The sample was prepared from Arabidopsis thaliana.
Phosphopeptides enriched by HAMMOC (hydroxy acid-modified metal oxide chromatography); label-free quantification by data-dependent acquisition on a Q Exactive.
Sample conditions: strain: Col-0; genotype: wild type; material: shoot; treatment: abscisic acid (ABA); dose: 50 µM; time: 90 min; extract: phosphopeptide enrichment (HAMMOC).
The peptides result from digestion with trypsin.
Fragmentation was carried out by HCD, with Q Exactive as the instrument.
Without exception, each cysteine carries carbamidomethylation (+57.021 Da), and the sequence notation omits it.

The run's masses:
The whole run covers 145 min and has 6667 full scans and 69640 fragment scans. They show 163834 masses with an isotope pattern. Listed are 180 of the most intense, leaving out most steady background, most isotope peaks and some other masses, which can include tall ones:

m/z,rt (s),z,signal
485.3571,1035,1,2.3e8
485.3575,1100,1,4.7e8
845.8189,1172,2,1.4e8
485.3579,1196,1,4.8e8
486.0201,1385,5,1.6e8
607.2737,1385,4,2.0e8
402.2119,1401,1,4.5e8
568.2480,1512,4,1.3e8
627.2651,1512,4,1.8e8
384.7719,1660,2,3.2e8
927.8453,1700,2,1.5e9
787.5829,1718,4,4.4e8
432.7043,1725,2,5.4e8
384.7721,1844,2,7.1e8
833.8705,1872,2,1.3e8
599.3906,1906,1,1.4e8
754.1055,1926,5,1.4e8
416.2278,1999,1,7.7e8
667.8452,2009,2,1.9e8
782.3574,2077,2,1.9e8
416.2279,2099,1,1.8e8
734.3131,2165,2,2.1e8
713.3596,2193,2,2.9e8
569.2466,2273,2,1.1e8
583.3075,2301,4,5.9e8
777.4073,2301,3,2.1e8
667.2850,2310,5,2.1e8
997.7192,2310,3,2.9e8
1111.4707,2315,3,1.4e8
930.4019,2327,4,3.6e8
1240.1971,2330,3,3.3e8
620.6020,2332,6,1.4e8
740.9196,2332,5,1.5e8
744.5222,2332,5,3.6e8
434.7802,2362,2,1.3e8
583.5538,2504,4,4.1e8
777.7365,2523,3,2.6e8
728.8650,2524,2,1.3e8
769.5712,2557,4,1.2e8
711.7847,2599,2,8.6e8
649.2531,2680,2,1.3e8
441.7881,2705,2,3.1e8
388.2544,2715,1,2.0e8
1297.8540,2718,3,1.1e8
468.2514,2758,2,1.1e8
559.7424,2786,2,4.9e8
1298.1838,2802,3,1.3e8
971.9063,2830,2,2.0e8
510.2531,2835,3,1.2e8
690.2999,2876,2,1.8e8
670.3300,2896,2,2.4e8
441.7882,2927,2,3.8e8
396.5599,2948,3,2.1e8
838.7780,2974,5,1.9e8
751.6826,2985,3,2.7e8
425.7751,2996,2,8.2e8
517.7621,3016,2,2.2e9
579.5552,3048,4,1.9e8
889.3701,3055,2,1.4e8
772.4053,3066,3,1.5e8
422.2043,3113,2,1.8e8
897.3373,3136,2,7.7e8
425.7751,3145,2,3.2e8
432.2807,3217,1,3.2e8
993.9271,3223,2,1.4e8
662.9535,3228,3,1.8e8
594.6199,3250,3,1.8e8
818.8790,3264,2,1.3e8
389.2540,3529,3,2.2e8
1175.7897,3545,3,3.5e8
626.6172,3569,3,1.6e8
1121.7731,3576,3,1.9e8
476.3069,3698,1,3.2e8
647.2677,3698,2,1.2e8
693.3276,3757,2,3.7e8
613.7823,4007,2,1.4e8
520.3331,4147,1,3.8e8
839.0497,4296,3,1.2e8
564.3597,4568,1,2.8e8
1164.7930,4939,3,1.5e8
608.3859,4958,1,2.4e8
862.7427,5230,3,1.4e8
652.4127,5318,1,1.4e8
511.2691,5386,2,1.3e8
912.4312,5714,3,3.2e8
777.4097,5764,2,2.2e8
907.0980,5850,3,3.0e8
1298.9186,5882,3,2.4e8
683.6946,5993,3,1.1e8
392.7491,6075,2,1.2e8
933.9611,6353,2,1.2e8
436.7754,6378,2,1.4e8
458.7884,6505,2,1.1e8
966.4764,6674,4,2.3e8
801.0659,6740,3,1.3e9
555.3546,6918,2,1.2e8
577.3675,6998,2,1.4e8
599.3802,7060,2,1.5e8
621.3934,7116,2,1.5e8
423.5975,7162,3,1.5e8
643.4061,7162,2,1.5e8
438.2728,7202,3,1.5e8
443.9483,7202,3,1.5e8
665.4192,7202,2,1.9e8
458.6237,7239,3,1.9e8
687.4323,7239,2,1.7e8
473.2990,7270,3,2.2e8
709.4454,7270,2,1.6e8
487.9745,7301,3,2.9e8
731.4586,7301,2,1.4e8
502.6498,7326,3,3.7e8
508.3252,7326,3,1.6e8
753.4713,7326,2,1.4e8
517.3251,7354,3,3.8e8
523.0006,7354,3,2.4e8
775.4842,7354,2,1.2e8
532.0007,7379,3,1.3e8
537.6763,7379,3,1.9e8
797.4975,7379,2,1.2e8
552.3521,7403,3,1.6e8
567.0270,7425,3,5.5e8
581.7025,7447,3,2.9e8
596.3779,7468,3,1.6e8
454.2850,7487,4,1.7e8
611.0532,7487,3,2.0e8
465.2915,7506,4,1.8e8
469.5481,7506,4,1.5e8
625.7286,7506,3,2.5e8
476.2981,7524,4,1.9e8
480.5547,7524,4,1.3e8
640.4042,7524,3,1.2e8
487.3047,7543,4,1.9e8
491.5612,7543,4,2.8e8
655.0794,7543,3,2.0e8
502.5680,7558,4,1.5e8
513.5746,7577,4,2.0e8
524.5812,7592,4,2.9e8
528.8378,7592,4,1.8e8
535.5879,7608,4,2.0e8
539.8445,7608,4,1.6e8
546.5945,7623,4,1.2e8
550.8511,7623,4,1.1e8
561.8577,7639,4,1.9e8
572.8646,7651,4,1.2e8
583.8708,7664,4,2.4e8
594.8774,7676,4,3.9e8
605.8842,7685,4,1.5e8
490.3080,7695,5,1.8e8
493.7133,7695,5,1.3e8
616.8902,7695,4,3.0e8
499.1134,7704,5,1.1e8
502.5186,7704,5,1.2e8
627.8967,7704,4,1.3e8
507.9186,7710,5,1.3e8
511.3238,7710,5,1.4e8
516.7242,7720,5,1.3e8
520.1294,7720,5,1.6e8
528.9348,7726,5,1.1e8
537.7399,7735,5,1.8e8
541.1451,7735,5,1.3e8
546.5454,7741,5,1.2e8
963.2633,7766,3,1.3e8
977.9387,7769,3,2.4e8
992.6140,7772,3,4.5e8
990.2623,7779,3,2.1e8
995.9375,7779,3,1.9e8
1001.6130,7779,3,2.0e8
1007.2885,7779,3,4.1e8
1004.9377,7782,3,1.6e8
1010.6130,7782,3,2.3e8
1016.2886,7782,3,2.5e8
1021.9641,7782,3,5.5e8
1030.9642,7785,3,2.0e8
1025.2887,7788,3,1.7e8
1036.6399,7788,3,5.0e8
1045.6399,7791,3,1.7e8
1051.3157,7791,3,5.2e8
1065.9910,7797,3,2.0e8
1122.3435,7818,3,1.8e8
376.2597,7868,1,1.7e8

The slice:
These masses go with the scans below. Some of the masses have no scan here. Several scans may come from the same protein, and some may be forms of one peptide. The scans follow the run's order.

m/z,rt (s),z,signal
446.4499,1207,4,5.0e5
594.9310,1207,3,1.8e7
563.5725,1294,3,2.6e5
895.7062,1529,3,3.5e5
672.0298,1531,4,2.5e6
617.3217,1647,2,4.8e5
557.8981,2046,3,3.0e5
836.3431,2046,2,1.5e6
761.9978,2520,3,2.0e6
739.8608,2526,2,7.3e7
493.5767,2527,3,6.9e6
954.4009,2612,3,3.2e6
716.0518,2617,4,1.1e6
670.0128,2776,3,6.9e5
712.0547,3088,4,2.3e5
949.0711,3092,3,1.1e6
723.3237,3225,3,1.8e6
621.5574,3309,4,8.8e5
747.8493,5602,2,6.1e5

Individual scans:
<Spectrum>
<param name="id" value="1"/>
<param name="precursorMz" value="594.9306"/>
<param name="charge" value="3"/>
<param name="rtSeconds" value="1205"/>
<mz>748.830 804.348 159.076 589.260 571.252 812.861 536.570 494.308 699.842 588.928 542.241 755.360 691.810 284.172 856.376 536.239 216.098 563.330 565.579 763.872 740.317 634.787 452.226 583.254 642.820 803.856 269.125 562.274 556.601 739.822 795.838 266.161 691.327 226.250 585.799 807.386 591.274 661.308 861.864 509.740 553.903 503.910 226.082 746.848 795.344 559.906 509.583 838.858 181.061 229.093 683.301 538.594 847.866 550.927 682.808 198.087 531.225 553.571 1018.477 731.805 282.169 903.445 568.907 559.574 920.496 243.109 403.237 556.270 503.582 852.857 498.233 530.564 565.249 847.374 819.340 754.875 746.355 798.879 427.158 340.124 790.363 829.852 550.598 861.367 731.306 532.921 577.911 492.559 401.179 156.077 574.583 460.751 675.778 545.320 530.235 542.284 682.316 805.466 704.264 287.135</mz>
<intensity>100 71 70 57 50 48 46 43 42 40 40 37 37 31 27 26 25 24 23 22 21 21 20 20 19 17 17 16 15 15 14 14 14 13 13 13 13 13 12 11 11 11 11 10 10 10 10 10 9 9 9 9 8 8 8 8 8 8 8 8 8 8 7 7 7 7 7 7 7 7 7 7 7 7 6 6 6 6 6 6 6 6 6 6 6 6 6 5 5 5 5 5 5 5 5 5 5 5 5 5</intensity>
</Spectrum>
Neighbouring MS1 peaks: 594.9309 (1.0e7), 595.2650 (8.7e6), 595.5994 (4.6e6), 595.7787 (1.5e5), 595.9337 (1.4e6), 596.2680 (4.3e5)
Labelled peaks: y2 +HK = 284.17, y4 +PL = 494.31, y5 +S[Phospho] = 661.31, y7 +NK = 903.45, y7++ = 452.23, y8 +D = 1018.48, y8++ = 509.74, y9++ +Y = 591.27, y10++ +S = 634.79, y11++ +N = 691.81, y12++ +N = 748.83, y13++ +Q = 812.86, y13+++ = 542.24, y14++ +S = 856.38, y14+++ = 571.25, b2 +AS = 159.08, b3 +Q = 287.14, b4 +N = 401.18, y2-H2O = 266.16, y5-H3PO4 = 563.33, y5-H3PO4++ = 282.17, y7-H3PO4 = 805.47, y7-H3PO4++ = 403.24, y8-H3PO4 = 920.50, y8-H3PO4++ = 460.75, y9-H3PO4++ = 542.28, y10-H3PO4++ = 585.80, y11-H3PO4++ = 642.82, y11-H2O++ = 682.81, y11-NH3++ = 683.30, y12-H3PO4++ = 699.84, y12-H2O++ = 739.82, y12-NH3++ = 740.32, y13-H3PO4++ = 763.87, y13-H2O++ = 803.86, y13-NH3++ = 804.35, y14-H3PO4++ = 807.39, y14-H2O++ = 847.37, y14-NH3++ = 847.87, b3-H2O = 269.13, prec-H3PO4+++ = 562.27, prec-H2O+++ = 588.93, prec-NH3+++ = 589.26, int(SQ-H2O) = 198.09, int(SQ) = 216.10, int(NN) = 229.09, int(QN) = 243.11
First choice: ASQNNSYDNKS[Phospho]PLHK
Estimated confidence: 0.99
Alternative assignments: none close
Source protein: RPM1-interacting protein 4 (RIN4, Q8GYN5)

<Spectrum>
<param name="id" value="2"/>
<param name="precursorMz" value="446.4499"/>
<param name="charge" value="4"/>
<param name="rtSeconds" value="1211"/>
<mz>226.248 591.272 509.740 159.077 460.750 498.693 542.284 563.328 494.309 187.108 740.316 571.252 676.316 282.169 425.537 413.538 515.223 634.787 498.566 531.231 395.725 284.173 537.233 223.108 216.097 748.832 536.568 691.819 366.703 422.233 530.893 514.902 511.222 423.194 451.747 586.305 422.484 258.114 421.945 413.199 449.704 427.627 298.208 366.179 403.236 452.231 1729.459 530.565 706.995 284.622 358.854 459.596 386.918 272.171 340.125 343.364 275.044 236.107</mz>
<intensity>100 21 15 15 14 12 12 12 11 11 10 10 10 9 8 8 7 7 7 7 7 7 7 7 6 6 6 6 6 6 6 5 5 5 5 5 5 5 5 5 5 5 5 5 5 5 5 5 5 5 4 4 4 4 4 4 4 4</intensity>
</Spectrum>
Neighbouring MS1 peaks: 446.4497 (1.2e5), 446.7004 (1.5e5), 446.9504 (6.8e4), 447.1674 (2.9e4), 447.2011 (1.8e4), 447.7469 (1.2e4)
The same neutral mass as scan 1, at another charge and at about the same time. Recurring here: that scan's y2, y4, y7++, y8++, y9++, y10++, y12++ and y14+++.
Labelled peaks: y2 +HK = 284.17, y4 +PL = 494.31, y7++ +NKS[Phospho] = 452.23, y8++ +D = 509.74, y9++ +Y = 591.27, y10++ +S = 634.79, y12++ +NN = 748.83, y14+++ +SQ = 571.25, b2 +AS = 159.08, b5 +QNN = 515.22, y5-H3PO4 = 563.33, y5-H3PO4++ = 282.17, y7-H3PO4++ = 403.24, y8-H3PO4++ = 460.75, y9-H3PO4++ = 542.28, y12-NH3++ = 740.32
First choice: ASQNNSYDNKS[Phospho]PLHK
Estimated confidence: 0.99
Alternative assignments: none close
Source protein: RPM1-interacting protein 4 (RIN4, Q8GYN5)

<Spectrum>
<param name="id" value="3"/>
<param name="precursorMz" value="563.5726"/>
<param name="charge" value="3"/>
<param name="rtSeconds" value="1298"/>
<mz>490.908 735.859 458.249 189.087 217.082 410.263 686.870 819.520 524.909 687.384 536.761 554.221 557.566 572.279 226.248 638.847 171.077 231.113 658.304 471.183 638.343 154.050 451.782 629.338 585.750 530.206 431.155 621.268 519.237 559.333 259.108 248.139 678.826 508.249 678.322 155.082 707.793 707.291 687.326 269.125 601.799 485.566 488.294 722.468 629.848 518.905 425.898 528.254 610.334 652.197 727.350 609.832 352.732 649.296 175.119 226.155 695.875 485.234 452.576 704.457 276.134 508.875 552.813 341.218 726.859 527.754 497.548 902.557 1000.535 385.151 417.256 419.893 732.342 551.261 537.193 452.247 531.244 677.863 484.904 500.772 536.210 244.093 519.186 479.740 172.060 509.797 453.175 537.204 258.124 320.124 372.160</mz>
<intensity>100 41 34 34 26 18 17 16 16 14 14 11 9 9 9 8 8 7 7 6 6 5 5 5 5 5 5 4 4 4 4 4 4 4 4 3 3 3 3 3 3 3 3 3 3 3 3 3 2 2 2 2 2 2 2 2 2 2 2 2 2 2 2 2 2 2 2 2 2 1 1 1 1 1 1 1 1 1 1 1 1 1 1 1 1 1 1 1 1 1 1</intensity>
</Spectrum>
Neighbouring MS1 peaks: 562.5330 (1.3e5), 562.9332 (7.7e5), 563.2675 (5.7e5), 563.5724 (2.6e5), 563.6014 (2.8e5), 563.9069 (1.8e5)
Labelled peaks: y1 +R = 175.12, y3 +NK = 417.26, y4 +A = 488.29, y5 +A = 559.33, y11++ = 585.75, y12++ +A = 621.27, y14++ +GD = 707.29, b2 +QF = 276.13, y9-H3PO4++ = 479.74, y10-H3PO4++ = 508.25, y11-H3PO4++ = 536.76, y12-H3PO4++ = 572.28, y14-H3PO4++ = 658.30, b2-H2O = 258.12, b2-NH3 = 259.11, b4-NH3 = 431.16, a2 = 248.14, prec-H2O+++ = 557.57, y14++ M+1 = 707.79
First choice: QFGDAGGS[Phospho]SNEAANKR
Estimated confidence: 0.50
Alternative assignments: QFGDAGGSS[Phospho]NEAANKR (confidence 0.35)
Source protein: RPM1-interacting protein 4 (RIN4, Q8GYN5)

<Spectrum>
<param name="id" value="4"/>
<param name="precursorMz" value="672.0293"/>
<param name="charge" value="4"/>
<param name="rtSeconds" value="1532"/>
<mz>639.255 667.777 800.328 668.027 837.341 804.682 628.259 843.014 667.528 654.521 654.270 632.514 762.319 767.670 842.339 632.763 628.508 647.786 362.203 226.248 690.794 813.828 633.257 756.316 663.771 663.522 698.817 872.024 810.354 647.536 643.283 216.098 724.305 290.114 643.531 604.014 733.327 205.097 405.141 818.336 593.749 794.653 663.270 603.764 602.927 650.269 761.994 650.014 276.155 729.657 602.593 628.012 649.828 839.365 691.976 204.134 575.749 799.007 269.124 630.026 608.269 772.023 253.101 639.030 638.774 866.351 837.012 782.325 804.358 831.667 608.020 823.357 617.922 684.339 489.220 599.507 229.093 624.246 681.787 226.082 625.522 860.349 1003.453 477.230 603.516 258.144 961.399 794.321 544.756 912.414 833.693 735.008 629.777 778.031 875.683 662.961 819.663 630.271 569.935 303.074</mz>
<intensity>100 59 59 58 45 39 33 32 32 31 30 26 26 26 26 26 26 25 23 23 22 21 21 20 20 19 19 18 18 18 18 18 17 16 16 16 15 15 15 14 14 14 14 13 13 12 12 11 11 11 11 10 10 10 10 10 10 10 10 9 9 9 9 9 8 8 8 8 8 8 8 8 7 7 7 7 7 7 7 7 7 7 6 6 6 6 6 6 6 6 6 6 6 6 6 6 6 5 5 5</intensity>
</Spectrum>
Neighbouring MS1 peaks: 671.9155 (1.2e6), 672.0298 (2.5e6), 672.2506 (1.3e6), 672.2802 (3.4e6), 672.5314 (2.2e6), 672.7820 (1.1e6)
Labelled peaks: y2 +GK = 204.13, y4 +GT = 362.20, y5 +D = 477.23, y10++ = 593.75, y12++ +PL = 698.82, y15+++ +NKS[Phospho] = 602.59, y18+++ +SYD = 724.31, y19+++ +N = 762.32, y20+++ +N = 800.33, y21+++ +Q = 843.01, y21++++ = 632.51, y22+++ +S = 872.02, y22++++ = 654.27, y8-H3PO4 = 823.36, y10-H3PO4++ = 544.76, y12-H3PO4++ = 649.83, y13-H3PO4++ = 733.33, b3-H2O = 269.12, prec-H3PO4++++ = 647.54, prec-H2O++++ = 667.53, prec-NH3++++ = 667.78, int(GTG) = 216.10, y15+++ M+1 = 602.93, y21++++ M+1 = 632.76, prec-H3PO4++++ M+1 = 647.79, y22++++ M+1 = 654.52, prec-NH3++++ M+1 = 668.03
First choice: ASQNNSYDNKS[Phospho]PLHKNS[Phospho]YDGTGK
Estimated confidence: 0.95
Alternative assignments: none close
Source protein: RPM1-interacting protein 4 (RIN4, Q8GYN5)

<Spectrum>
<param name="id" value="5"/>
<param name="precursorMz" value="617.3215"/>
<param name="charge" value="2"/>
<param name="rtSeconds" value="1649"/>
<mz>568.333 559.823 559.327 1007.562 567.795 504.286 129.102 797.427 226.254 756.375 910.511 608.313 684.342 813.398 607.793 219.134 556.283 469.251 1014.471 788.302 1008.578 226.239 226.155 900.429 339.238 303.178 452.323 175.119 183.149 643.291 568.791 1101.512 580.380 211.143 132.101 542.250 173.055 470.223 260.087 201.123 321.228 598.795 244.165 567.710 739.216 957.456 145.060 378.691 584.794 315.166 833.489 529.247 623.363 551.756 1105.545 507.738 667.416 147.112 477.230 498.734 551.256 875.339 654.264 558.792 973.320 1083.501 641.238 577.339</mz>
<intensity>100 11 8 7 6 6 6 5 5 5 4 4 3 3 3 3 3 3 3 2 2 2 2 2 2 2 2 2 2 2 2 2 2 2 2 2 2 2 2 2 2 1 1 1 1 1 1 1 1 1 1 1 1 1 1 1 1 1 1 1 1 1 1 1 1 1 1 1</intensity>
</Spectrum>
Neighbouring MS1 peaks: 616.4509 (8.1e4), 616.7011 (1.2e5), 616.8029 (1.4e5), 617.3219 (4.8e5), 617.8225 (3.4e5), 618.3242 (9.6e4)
Labelled peaks: y1 +R = 175.12, y2 +Q = 303.18, y5 +SPS[Phospho] = 654.26, y9 = 1105.55, b2 +KP = 226.16, b3 +I = 339.24, b4 +L = 452.32, b5 +Q = 580.38, b6 +S = 667.42, y4-H3PO4 = 469.25, y5-H3PO4 = 556.28, y6-H3PO4 = 684.34, y7-H3PO4 = 797.43, y8-H3PO4 = 910.51, y9-H3PO4 = 1007.56, y9-H3PO4++ = 504.29, b3-H2O = 321.23, b8-H3PO4 = 833.49, prec-H3PO4++ = 568.33, prec-H2O++ = 608.31, int(PI-CO) = 183.15, int(PI) = 211.14
First choice: KPILQSPS[Phospho]QR
Estimated confidence: 0.90
Alternative assignments: KPILQS[Phospho]PSQR (confidence 0.10)
Source protein: Protein ABIL3 (ABIL3, Q6NMC6)

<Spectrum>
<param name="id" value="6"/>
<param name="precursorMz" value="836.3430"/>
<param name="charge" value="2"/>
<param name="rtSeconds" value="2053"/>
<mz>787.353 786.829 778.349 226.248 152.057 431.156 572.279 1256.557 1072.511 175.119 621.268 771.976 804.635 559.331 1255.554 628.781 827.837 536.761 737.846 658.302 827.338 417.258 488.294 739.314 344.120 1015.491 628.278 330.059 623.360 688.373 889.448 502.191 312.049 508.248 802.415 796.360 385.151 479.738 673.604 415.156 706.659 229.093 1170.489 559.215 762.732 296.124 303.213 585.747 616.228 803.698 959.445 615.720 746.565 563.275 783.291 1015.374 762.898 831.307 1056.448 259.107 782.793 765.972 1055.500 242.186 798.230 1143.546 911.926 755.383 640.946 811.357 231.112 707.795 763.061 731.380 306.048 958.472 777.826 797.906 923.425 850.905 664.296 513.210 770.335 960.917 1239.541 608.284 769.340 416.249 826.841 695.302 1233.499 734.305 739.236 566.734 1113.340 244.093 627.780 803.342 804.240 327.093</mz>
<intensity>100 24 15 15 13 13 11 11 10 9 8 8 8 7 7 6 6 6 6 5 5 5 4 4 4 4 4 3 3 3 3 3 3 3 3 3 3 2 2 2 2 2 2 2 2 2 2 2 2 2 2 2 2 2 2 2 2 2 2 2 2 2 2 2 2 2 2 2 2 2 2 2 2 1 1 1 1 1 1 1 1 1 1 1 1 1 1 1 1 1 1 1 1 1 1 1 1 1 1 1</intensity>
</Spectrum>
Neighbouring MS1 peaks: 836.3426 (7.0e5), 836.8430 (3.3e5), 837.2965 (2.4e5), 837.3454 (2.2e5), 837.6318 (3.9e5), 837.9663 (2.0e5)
Labelled peaks: y1 +R = 175.12, y2 +K = 303.21, y3 +N = 417.26, y4 +A = 488.29, y5 +A = 559.33, y6 +E = 688.37, y7 +N = 802.42, y8 +S = 889.45, y9 +S[Phospho] = 1056.45, y11 +GG = 1170.49, y11++ = 585.75, y12++ +A = 621.27, b2 +[Gln->pyro-Glu]-QF = 259.11, b4 +GD = 431.16, b5 +A = 502.19, b6 +G = 559.22, b11 = 1113.34, y9-H3PO4 = 958.47, y9-H3PO4++ = 479.74, y10-H3PO4 = 1015.49, y10-H3PO4++ = 508.25, y11-H3PO4 = 1072.51, y11-H3PO4++ = 536.76, y12-H3PO4 = 1143.55, y12-H3PO4++ = 572.28, y14-H3PO4++ = 658.30, b11-H3PO4 = 1015.37, a2 = 231.11, prec-H3PO4++ = 787.35, prec-H2O++ = 827.34, int(NE) = 244.09, prec-H2O++ M+1 = 827.84
First choice: [Gln->pyro-Glu]-QFGDAGGS[Phospho]SNEAANKR
Estimated confidence: 0.95
Alternative assignments: none close
Source protein: RPM1-interacting protein 4 (RIN4, Q8GYN5)

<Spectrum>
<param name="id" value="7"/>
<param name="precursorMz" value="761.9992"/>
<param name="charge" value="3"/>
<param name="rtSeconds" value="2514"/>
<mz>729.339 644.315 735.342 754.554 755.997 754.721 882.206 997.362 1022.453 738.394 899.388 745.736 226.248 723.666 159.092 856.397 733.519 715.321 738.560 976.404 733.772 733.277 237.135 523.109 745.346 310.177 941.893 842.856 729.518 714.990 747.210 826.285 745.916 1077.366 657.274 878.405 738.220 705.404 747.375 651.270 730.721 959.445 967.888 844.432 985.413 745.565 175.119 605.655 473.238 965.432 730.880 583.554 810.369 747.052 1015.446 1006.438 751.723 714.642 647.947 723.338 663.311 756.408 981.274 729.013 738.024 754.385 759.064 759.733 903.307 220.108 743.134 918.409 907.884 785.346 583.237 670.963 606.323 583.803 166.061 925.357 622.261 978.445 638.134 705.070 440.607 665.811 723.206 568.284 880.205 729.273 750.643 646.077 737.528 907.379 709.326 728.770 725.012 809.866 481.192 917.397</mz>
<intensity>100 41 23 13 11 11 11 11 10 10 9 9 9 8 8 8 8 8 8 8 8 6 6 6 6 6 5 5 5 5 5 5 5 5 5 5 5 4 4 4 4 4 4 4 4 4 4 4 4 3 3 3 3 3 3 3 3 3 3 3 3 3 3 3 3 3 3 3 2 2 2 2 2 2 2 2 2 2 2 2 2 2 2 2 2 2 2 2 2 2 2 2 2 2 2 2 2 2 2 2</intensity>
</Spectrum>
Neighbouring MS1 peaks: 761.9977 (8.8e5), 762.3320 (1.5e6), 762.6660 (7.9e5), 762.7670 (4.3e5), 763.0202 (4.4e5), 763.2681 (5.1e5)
Labelled peaks: y1 +R = 175.12, y7 = 856.40, y11++ = 644.32, y13++ +SD = 745.35, y14++ +E = 809.87, y18+++ = 714.64, b9 = 997.36, b6-H3PO4 = 568.28, b9-H3PO4 = 899.39, b13-H3PO4++ = 665.81, prec-H3PO4+++ = 729.34, prec-H2O+++ = 756.00, y14++ M+1 = 810.37
First choice: AAAERS[Phospho]ESDFGARPNYSYGR
Estimated confidence: 0.90
Alternative assignments: none close
Source protein: Calcium-dependent lipid-binding (CaLB domain) family protein (At1g07310, Q9LNV0)

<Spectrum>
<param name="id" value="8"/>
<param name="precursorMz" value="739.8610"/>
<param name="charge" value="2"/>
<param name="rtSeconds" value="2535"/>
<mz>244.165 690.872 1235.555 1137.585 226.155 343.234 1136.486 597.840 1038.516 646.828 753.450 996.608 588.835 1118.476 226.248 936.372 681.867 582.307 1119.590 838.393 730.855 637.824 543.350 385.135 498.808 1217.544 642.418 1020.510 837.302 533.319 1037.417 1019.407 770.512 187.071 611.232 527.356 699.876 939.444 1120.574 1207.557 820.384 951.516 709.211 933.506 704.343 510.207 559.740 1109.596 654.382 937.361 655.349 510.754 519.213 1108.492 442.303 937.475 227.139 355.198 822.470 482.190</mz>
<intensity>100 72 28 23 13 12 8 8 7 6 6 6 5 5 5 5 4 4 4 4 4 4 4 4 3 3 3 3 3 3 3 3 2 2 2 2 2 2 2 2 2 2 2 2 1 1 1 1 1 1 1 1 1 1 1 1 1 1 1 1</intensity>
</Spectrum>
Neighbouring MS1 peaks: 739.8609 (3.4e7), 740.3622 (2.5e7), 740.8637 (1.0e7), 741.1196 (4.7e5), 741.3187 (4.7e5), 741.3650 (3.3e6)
Labelled peaks: y2 +PK = 244.17, y3 +V = 343.23, y4 +V = 442.30, y5 +T = 543.35, y6 +V = 642.42, y7 +K = 770.51, y9 +PE = 996.61, y9++ = 498.81, y10++ +S[Phospho] = 582.31, y11++ +E = 646.83, y12++ +D = 704.34, b2 +AD = 187.07, b6 = 709.21, b7 +K = 837.30, b8 +V = 936.37, b9 +T = 1037.42, b9++ = 519.21, b10 +V = 1136.49, b11 +V = 1235.56, y2-H2O = 226.16, y2-NH3 = 227.14, y10-H3PO4++ = 533.32, y11-H3PO4++ = 597.84, y11-H2O++ = 637.82, y12-H3PO4++ = 655.35, b4-H3PO4 = 385.14, b5-H3PO4 = 482.19, b6-H3PO4 = 611.23, b8-H3PO4 = 838.39, b9-H3PO4 = 939.44, b9-H2O = 1019.41, b9-H2O++ = 510.21, b10-H3PO4 = 1038.52, b10-H2O = 1118.48, b10-H2O++ = 559.74, b11-H3PO4 = 1137.59, b11-H2O = 1217.54, a10 = 1108.49, a11 = 1207.56, prec-H3PO4++ = 690.87, prec-H2O++ = 730.86, int(PEK) = 355.20, int(PEKVTV) = 654.38
First choice: ADES[Phospho]PEKVTVVPK
Estimated confidence: 0.99
Alternative assignments: none close
Source protein: RPM1-interacting protein 4 (RIN4, Q8GYN5)

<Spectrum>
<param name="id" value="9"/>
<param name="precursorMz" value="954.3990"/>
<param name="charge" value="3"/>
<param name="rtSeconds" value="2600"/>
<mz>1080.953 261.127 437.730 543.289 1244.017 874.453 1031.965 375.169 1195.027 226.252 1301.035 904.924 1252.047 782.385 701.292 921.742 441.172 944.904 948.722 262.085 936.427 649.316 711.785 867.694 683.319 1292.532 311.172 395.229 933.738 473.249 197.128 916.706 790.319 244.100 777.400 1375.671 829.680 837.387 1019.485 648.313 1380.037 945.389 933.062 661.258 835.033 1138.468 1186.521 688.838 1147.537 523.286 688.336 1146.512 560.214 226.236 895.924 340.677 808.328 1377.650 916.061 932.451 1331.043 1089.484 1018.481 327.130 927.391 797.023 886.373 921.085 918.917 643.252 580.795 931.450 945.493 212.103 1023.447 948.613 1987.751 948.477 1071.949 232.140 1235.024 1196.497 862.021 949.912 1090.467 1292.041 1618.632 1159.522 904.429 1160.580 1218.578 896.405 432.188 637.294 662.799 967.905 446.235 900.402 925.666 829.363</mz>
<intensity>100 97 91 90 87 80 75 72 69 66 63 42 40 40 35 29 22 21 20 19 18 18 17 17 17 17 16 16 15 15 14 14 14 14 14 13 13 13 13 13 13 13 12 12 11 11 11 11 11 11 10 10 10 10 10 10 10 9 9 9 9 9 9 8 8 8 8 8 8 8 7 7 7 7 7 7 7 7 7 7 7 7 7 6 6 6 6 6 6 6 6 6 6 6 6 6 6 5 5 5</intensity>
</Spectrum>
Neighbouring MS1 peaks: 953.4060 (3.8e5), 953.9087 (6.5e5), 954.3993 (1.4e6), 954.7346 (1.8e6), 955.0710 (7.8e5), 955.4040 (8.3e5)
Labelled peaks: y4 = 446.24, y5 +P = 543.29, y6++ +H = 340.68, y7 +P = 777.40, y8 +P = 874.45, y8++ = 437.73, y9 +A = 945.49, y9++ = 473.25, y11 +SQ = 1160.58, y11++ = 580.80, y13 +SQ = 1375.67, y13++ = 688.34, y16++ +NS[Phospho]D = 886.37, y17++ +Y = 967.91, y19++ +PE = 1080.95, y20++ +D = 1138.47, y22++ +PN = 1244.02, y22+++ = 829.68, y23++ +N = 1301.04, y23+++ = 867.69, y24+++ +M[Oxidation] = 916.71, b2 +IM[Oxidation] = 261.13, b3 +N = 375.17, b6 +PND = 701.29, b8 +PE = 927.39, b17 = 1987.75, y16-H3PO4++ = 837.39, y17-H3PO4++ = 918.92, y19-H3PO4++ = 1031.97, y19-H2O++ = 1071.95, y20-H3PO4++ = 1089.48, y22-H3PO4++ = 1195.03, y23-H3PO4++ = 1252.05, y23-H2O++ = 1292.04, y23-NH3++ = 1292.53, b2-CH4SO = 197.13, b3-CH4SO = 311.17, b6-CH4SO = 637.29, prec-H3PO4+++ = 921.74, prec-CH4SO+++ = 933.06, prec-NH3+++ = 948.72, int(NP) = 212.10, int(M[Oxidation]N) = 262.09, int(PND) = 327.13, int(NPND) = 441.17, y13++ M+1 = 688.84
First choice: IM[Oxidation]NPNDPEYNS[Phospho]DSQSQAPPHPPSSR
Estimated confidence: 0.98
Alternative assignments: none close
Source protein: RPM1-interacting protein 4 (RIN4, Q8GYN5)

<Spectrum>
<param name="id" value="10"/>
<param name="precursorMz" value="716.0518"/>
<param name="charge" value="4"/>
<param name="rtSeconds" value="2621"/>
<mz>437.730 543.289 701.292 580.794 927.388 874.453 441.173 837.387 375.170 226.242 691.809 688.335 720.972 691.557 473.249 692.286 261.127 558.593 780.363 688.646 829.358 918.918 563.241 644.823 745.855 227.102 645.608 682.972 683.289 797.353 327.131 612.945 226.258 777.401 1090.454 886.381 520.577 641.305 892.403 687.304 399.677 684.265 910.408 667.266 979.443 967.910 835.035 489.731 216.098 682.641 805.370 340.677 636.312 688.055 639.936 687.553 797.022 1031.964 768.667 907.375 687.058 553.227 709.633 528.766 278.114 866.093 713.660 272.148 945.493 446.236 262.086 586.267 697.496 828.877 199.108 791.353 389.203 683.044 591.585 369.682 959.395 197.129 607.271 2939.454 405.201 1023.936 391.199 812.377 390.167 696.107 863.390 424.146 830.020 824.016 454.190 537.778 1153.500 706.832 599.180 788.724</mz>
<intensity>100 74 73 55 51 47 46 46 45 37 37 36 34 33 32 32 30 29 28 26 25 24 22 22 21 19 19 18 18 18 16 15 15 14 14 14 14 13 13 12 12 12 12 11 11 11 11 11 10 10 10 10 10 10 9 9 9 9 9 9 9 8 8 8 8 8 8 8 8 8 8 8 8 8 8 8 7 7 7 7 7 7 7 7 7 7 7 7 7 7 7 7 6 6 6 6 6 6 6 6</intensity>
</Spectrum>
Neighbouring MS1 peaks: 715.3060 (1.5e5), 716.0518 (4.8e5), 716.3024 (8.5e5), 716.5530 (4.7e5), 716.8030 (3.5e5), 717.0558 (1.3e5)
The same neutral mass as scan 9, at another charge and at about the same time. The peaks in common include that scan's y8, y8++, y9, y9++, y11++, y13++, y16++ and y17++.
Labelled peaks: y4 = 446.24, y5 +P = 543.29, y5++ = 272.15, y6++ +H = 340.68, y7 +P = 777.40, y7++ = 389.20, y8 +P = 874.45, y8++ = 437.73, y9 +A = 945.49, y9++ = 473.25, y11++ +SQ = 580.79, y12++ +Q = 644.82, y13++ +S = 688.34, y14++ +D = 745.86, y15++ +S[Phospho] = 829.36, y16++ +N = 886.38, y17++ +Y = 967.91, y17+++ = 645.61, y19+++ +PE = 720.97, b2 +IM[Oxidation] = 261.13, b3 +N = 375.17, b5 +PN = 586.27, b6 +D = 701.29, b8 +PE = 927.39, b9 +Y = 1090.45, y10-NH3++ = 528.77, y12-NH3++ = 636.31, y15-H3PO4++ = 780.36, y16-H3PO4++ = 837.39, y17-H3PO4++ = 918.92, y17-NH3++ = 959.40, y19-H3PO4++ = 1031.96, b2-CH4SO = 197.13, b6-NH3 = 684.27, b8-CH4SO = 863.39, prec-H3PO4++++ = 691.56, int(PE-CO) = 199.11, int(SQ) = 216.10, int(PE) = 227.10, int(M[Oxidation]N) = 262.09, int(YN) = 278.11, int(PND) = 327.13, int(PEY) = 390.17, int(NPND) = 441.17, int(PNDPE) = 553.23, prec-H3PO4++++ M+1 = 691.81
First choice: IM[Oxidation]NPNDPEYNS[Phospho]DSQSQAPPHPPSSR
Estimated confidence: 0.98
Alternative assignments: none close
Source protein: RPM1-interacting protein 4 (RIN4, Q8GYN5)

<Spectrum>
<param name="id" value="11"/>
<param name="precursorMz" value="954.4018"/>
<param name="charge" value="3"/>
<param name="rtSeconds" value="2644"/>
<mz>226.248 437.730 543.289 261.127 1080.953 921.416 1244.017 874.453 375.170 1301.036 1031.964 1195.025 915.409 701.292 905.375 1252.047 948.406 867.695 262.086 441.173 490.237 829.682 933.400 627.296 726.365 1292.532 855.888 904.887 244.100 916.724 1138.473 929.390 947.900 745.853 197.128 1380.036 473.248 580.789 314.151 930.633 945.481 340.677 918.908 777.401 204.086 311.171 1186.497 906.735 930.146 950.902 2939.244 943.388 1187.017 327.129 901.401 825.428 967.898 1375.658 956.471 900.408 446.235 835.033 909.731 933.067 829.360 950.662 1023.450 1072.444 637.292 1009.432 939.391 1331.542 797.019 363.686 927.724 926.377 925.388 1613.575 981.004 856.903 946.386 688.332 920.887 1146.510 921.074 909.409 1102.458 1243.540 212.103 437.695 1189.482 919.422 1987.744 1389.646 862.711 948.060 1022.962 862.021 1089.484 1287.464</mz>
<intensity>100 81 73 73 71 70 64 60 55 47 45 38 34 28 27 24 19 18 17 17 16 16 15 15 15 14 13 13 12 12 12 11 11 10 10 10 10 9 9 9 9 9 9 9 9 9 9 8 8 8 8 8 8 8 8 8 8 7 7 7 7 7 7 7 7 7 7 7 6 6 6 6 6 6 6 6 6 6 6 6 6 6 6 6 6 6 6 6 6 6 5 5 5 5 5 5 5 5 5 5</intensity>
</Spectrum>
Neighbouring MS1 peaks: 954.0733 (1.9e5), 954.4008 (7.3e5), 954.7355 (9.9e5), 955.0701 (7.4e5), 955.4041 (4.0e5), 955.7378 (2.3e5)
The same neutral mass as scan 10, in a different charge state and at about the same time. Shared peaks include scan 10's y8++, y9, y9++, y11++, y13++, y14++, y15++ and y17++.
Labelled peaks: y4 = 446.24, y5 +P = 543.29, y6++ +H = 340.68, y7 +P = 777.40, y8 +P = 874.45, y8++ = 437.73, y9 +A = 945.48, y9++ = 473.25, y11++ +SQ = 580.79, y13 +SQ = 1375.66, y13++ = 688.33, y14++ +D = 745.85, y15++ +S[Phospho] = 829.36, y17++ +YN = 967.90, y19++ +PE = 1080.95, y20++ +D = 1138.47, y22++ +PN = 1244.02, y22+++ = 829.68, y23++ +N = 1301.04, y23+++ = 867.70, b2 +IM[Oxidation] = 261.13, b3 +N = 375.17, b6 +PND = 701.29, b17 = 1987.74, y17-H3PO4++ = 918.91, y19-H3PO4++ = 1031.96, y20-H3PO4++ = 1089.48, y21-H3PO4++ = 1146.51, y22-H3PO4++ = 1195.03, y23-H3PO4++ = 1252.05, y23-NH3++ = 1292.53, b2-CH4SO = 197.13, b3-CH4SO = 311.17, b6-CH4SO = 637.29, b9-H2O = 1072.44, b10-H2O = 1186.50, prec-CH4SO+++ = 933.07, prec-H2O+++ = 948.41, int(NP) = 212.10, int(M[Oxidation]N) = 262.09, int(PND) = 327.13, int(NPND) = 441.17, prec-CH4SO+++ M+1 = 933.40
First choice: IM[Oxidation]NPNDPEYNS[Phospho]DSQSQAPPHPPSSR
Estimated confidence: 0.95
Alternative assignments: none close
Source protein: RPM1-interacting protein 4 (RIN4, Q8GYN5)

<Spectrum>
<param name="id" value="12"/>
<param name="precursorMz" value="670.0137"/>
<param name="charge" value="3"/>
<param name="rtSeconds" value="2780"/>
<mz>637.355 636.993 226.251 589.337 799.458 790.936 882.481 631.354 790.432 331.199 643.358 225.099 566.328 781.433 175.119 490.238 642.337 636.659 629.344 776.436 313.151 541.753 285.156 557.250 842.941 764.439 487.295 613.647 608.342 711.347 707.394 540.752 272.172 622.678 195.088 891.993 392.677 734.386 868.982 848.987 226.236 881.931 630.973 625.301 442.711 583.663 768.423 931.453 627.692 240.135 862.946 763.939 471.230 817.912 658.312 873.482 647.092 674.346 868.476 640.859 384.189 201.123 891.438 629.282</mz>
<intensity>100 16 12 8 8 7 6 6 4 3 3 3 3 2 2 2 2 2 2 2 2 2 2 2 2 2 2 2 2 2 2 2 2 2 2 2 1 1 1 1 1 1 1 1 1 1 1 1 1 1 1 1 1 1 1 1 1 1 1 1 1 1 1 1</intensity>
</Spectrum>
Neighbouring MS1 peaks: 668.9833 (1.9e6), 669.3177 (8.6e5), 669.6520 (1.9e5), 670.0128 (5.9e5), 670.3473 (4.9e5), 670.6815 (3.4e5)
Labelled peaks: y3 +PSK = 331.20, y8 = 873.48, y12++ = 629.34, y13++ +R = 707.39, y14++ +I = 763.94, y15++ +A = 799.46, y16++ +V = 848.99, y16+++ = 566.33, b18++ = 931.45, y15-NH3++ = 790.94, b4-H3PO4 = 313.15, b5-H3PO4 = 384.19, b13-H3PO4++ = 640.86, b16-H3PO4++ = 790.43, b18-H3PO4++ = 882.48, prec-H3PO4+++ = 637.36, int(SI) = 201.12, y14++ M+1 = 764.44
First choice: S[Phospho]GSVAIRPSSISRPTTPSK
Estimated confidence: 0.55
Alternative assignments: SGS[Phospho]VAIRPSSISRPTTPSK (confidence 0.45)
Source protein: Protein ABIL3 (ABIL3, Q6NMC6)

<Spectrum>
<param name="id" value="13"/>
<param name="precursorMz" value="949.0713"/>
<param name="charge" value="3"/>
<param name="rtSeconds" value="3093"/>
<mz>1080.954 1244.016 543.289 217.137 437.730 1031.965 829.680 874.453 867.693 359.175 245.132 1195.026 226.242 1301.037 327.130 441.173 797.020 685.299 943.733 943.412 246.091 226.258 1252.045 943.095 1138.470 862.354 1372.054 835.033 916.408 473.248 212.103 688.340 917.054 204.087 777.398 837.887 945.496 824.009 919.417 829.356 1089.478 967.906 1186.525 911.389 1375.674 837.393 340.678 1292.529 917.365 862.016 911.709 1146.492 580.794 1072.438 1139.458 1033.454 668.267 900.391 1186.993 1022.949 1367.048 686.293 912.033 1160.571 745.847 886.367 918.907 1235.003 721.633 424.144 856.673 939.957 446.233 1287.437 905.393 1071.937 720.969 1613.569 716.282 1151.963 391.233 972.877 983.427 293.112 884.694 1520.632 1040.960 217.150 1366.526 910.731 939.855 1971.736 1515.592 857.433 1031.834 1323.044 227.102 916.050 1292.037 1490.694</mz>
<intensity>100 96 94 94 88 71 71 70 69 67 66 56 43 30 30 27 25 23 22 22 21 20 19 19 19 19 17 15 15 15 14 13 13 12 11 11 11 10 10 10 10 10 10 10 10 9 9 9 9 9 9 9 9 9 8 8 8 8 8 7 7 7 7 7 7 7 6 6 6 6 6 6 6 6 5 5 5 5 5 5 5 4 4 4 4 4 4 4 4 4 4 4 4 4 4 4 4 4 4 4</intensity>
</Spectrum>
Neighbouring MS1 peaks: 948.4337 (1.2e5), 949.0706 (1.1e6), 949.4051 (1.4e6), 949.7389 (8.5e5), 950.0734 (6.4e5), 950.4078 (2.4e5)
Relative to scan 9, the neutral mass is about 15.98 Da lighter. Shared peaks include scan 9's y16++, y17++, y19++, y20++, y22++, y22+++, y23++ and y23+++. Shifted by that mass: that scan's b6 to 685.30, b8 to 911.39, b17 to 1971.74.
Labelled peaks: y4 = 446.23, y5 +P = 543.29, y6++ +H = 340.68, y7 +P = 777.40, y8 +P = 874.45, y8++ = 437.73, y9 +A = 945.50, y9++ = 473.25, y11 +SQ = 1160.57, y11++ = 580.79, y13 +SQ = 1375.67, y13++ = 688.34, y14 +D = 1490.69, y14++ = 745.85, y15++ +S[Phospho] = 829.36, y16++ +N = 886.37, y17++ +Y = 967.91, y19++ +PE = 1080.95, y20++ +D = 1138.47, y22++ +PN = 1244.02, y22+++ = 829.68, y23++ +N = 1301.04, y23+++ = 867.69, b2 +IM = 245.13, b3 +N = 359.18, b6 +PND = 685.30, b8 +PE = 911.39, b17 = 1971.74, b20++ +PPH = 1151.96, b23++ +PPS = 1292.53, y8-NH3 = 857.43, y16-H3PO4++ = 837.39, y17-H3PO4++ = 918.91, y18-H3PO4++ = 983.43, y19-H3PO4++ = 1031.97, y19-H2O++ = 1071.94, y19-NH3++ = 1072.44, y20-H3PO4++ = 1089.48, y21-H3PO4++ = 1146.49, y22-H3PO4++ = 1195.03, y22-H2O++ = 1235.00, y23-H3PO4++ = 1252.05, y23-H2O++ = 1292.04, b6-NH3 = 668.27, a2 = 217.14, prec-H3PO4+++ = 916.41, int(NP) = 212.10, int(PE) = 227.10, int(MN) = 246.09, int(EY) = 293.11, int(PND) = 327.13, int(NPND) = 441.17
First choice: IMNPNDPEYNS[Phospho]DSQSQAPPHPPSSR
Estimated confidence: 0.99
Alternative assignments: none close
Source protein: RPM1-interacting protein 4 (RIN4, Q8GYN5)

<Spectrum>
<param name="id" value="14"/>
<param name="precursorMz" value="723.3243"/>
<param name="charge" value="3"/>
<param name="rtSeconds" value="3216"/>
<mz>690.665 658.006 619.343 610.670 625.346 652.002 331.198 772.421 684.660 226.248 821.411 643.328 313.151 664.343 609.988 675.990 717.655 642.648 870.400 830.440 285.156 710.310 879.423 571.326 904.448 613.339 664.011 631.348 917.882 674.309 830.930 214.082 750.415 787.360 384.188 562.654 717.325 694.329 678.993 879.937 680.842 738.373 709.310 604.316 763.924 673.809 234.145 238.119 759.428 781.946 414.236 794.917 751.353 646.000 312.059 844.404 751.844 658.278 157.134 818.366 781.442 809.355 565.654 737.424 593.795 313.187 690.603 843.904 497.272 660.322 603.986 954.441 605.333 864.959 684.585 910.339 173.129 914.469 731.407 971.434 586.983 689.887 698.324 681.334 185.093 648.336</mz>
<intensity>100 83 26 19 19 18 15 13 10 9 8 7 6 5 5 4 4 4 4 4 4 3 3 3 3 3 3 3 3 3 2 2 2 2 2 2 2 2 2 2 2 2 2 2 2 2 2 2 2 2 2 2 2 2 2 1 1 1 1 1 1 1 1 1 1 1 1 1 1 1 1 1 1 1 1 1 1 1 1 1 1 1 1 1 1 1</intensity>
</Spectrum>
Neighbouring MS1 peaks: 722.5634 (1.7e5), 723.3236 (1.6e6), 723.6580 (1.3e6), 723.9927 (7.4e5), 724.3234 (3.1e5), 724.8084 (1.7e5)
Labelled peaks: y2 +SK = 234.15, y3 +P = 331.20, y6 +PTT[Phospho] = 710.31, y12++ = 709.31, y13++ +R = 787.36, y14++ +I = 843.90, y15++ +A = 879.42, b3 +S[Phospho]GS = 312.06, b7 = 751.35, y3-H2O = 313.19, y4-H3PO4 = 414.24, y12-H3PO4++ = 660.32, y13-H3PO4++ = 738.37, y14-H3PO4++ = 794.92, y15-H3PO4++ = 830.44, b3-H3PO4 = 214.08, b4-H3PO4 = 313.15, b5-H3PO4 = 384.19, b6-H3PO4 = 497.27, b13-H3PO4++ = 680.84, b16-H3PO4++ = 870.40, prec-H3PO4+++ = 690.67, prec-H2O+++ = 717.33, prec-NH3+++ = 717.66, y14++ M+1 = 844.40
First choice: S[Phospho]GSVAIRPS[Phospho]SISRPTT[Phospho]PSK
Estimated confidence: 0.20
Alternative assignments: S[Phospho]GSVAIRPSS[Phospho]ISRPTT[Phospho]PSK (confidence 0.15); S[Phospho]GSVAIRPSSIS[Phospho]RPTT[Phospho]PSK (confidence 0.15); SGS[Phospho]VAIRPSS[Phospho]ISRPTT[Phospho]PSK (confidence 0.15); none of these (confidence 0.35)
Source protein: Protein ABIL3 (ABIL3, Q6NMC6), if the peptide is right

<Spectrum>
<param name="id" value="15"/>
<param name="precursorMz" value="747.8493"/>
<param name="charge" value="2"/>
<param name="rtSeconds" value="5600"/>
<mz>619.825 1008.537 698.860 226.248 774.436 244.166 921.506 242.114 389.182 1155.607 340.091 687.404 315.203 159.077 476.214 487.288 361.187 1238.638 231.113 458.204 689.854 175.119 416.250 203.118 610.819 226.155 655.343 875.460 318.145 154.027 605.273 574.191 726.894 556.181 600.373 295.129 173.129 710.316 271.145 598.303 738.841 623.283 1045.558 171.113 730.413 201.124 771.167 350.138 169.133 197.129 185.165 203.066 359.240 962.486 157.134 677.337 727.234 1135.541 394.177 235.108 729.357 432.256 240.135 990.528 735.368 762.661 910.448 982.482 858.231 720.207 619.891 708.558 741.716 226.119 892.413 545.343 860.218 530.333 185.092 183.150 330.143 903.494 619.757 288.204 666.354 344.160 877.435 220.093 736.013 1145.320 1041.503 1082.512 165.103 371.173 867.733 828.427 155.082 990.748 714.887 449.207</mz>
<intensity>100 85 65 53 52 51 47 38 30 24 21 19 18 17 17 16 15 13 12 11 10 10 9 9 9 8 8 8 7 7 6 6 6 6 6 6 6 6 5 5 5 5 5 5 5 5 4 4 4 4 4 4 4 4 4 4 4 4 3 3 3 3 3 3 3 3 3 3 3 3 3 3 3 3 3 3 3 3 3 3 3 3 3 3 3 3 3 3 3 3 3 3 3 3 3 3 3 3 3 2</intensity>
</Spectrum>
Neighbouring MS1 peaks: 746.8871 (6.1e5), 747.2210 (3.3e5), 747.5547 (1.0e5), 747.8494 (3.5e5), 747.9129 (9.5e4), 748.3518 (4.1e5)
Labelled peaks: y2 +PK = 244.17, y3 +A = 315.20, y4 +T = 416.25, y5 +A = 487.29, y6 +I = 600.37, y7 +S = 687.40, y8 +S = 774.44, y9 +F = 921.51, y10 +S = 1008.54, y11 +F = 1155.61, b2 +SA = 159.08, b3 +T[Phospho] = 340.09, b5 +FS = 574.19, y2-H2O = 226.16, y9-H2O = 903.49, y10-H2O = 990.53, y12-H3PO4 = 1238.64, y12-H3PO4++ = 619.83, y13-H3PO4++ = 655.34, b3-H3PO4 = 242.11, b4-H3PO4 = 389.18, b5-H3PO4 = 476.21, b5-H2O = 556.18, b6-H3PO4 = 623.28, b7-H3PO4 = 710.32, b11-H3PO4 = 1082.51, prec-H3PO4++ = 698.86, prec-H2O++ = 738.84, int(SI-CO) = 173.13, int(SI) = 201.12, int(FS) = 235.11
First choice: SAT[Phospho]FSFSSIATAPK
Estimated confidence: 0.99
Alternative assignments: none close
Source protein: Protein ABIL3 (ABIL3, Q6NMC6)

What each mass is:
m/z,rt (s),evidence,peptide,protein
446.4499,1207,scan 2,ASQNNSYDNKS[Phospho]PLHK,RIN4
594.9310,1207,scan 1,ASQNNSYDNKS[Phospho]PLHK,RIN4
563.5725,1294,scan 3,QFGDAGGS[Phospho]SNEAANKR (site uncertain),RIN4
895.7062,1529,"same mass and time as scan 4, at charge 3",ASQNNSYDNKS[Phospho]PLHKNS[Phospho]YDGTGK,RIN4
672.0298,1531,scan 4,ASQNNSYDNKS[Phospho]PLHKNS[Phospho]YDGTGK,RIN4
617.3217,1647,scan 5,KPILQSPS[Phospho]QR (site uncertain),ABIL3
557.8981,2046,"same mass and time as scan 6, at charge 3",[Gln->pyro-Glu]-QFGDAGGS[Phospho]SNEAANKR,RIN4
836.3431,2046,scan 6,[Gln->pyro-Glu]-QFGDAGGS[Phospho]SNEAANKR,RIN4
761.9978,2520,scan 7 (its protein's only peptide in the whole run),AAAERS[Phospho]ESDFGARPNYSYGR,Calcium-dependent lipid-binding (CaLB domain) family protein (Q9LNV0) (rests on one peptide)
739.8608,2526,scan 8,ADES[Phospho]PEKVTVVPK,RIN4
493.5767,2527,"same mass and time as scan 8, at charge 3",ADES[Phospho]PEKVTVVPK,RIN4
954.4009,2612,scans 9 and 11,IM[Oxidation]NPNDPEYNS[Phospho]DSQSQAPPHPPSSR,RIN4
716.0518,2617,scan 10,IM[Oxidation]NPNDPEYNS[Phospho]DSQSQAPPHPPSSR,RIN4
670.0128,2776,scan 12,S[Phospho]GSVAIRPSSISRPTTPSK (site uncertain),ABIL3
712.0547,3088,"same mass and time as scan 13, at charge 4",IMNPNDPEYNS[Phospho]DSQSQAPPHPPSSR,RIN4
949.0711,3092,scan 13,IMNPNDPEYNS[Phospho]DSQSQAPPHPPSSR,RIN4
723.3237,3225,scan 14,S[Phospho]GSVAIRPS[Phospho]SISRPTT[Phospho]PSK (only a guess),"ABIL3, if the peptide is right"
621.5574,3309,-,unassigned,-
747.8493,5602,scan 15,SAT[Phospho]FSFSSIATAPK,ABIL3

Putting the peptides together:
- Scans 1, 2, 3, 4, 6, 8, 9, 10, 11 and 13: 5 peptides of RPM1-interacting protein 4 (RIN4, Q8GYN5). These scans cover residues 37-61, 87-102, 106-128 and 138-150 of its 211 residues.
- Scans 5, 12 and 15: 3 peptides of Protein ABIL3 (ABIL3, Q6NMC6). These scans cover residues 190-199, 204-217 and 235-253 of its 321 residues. Scan 14 may belong here too.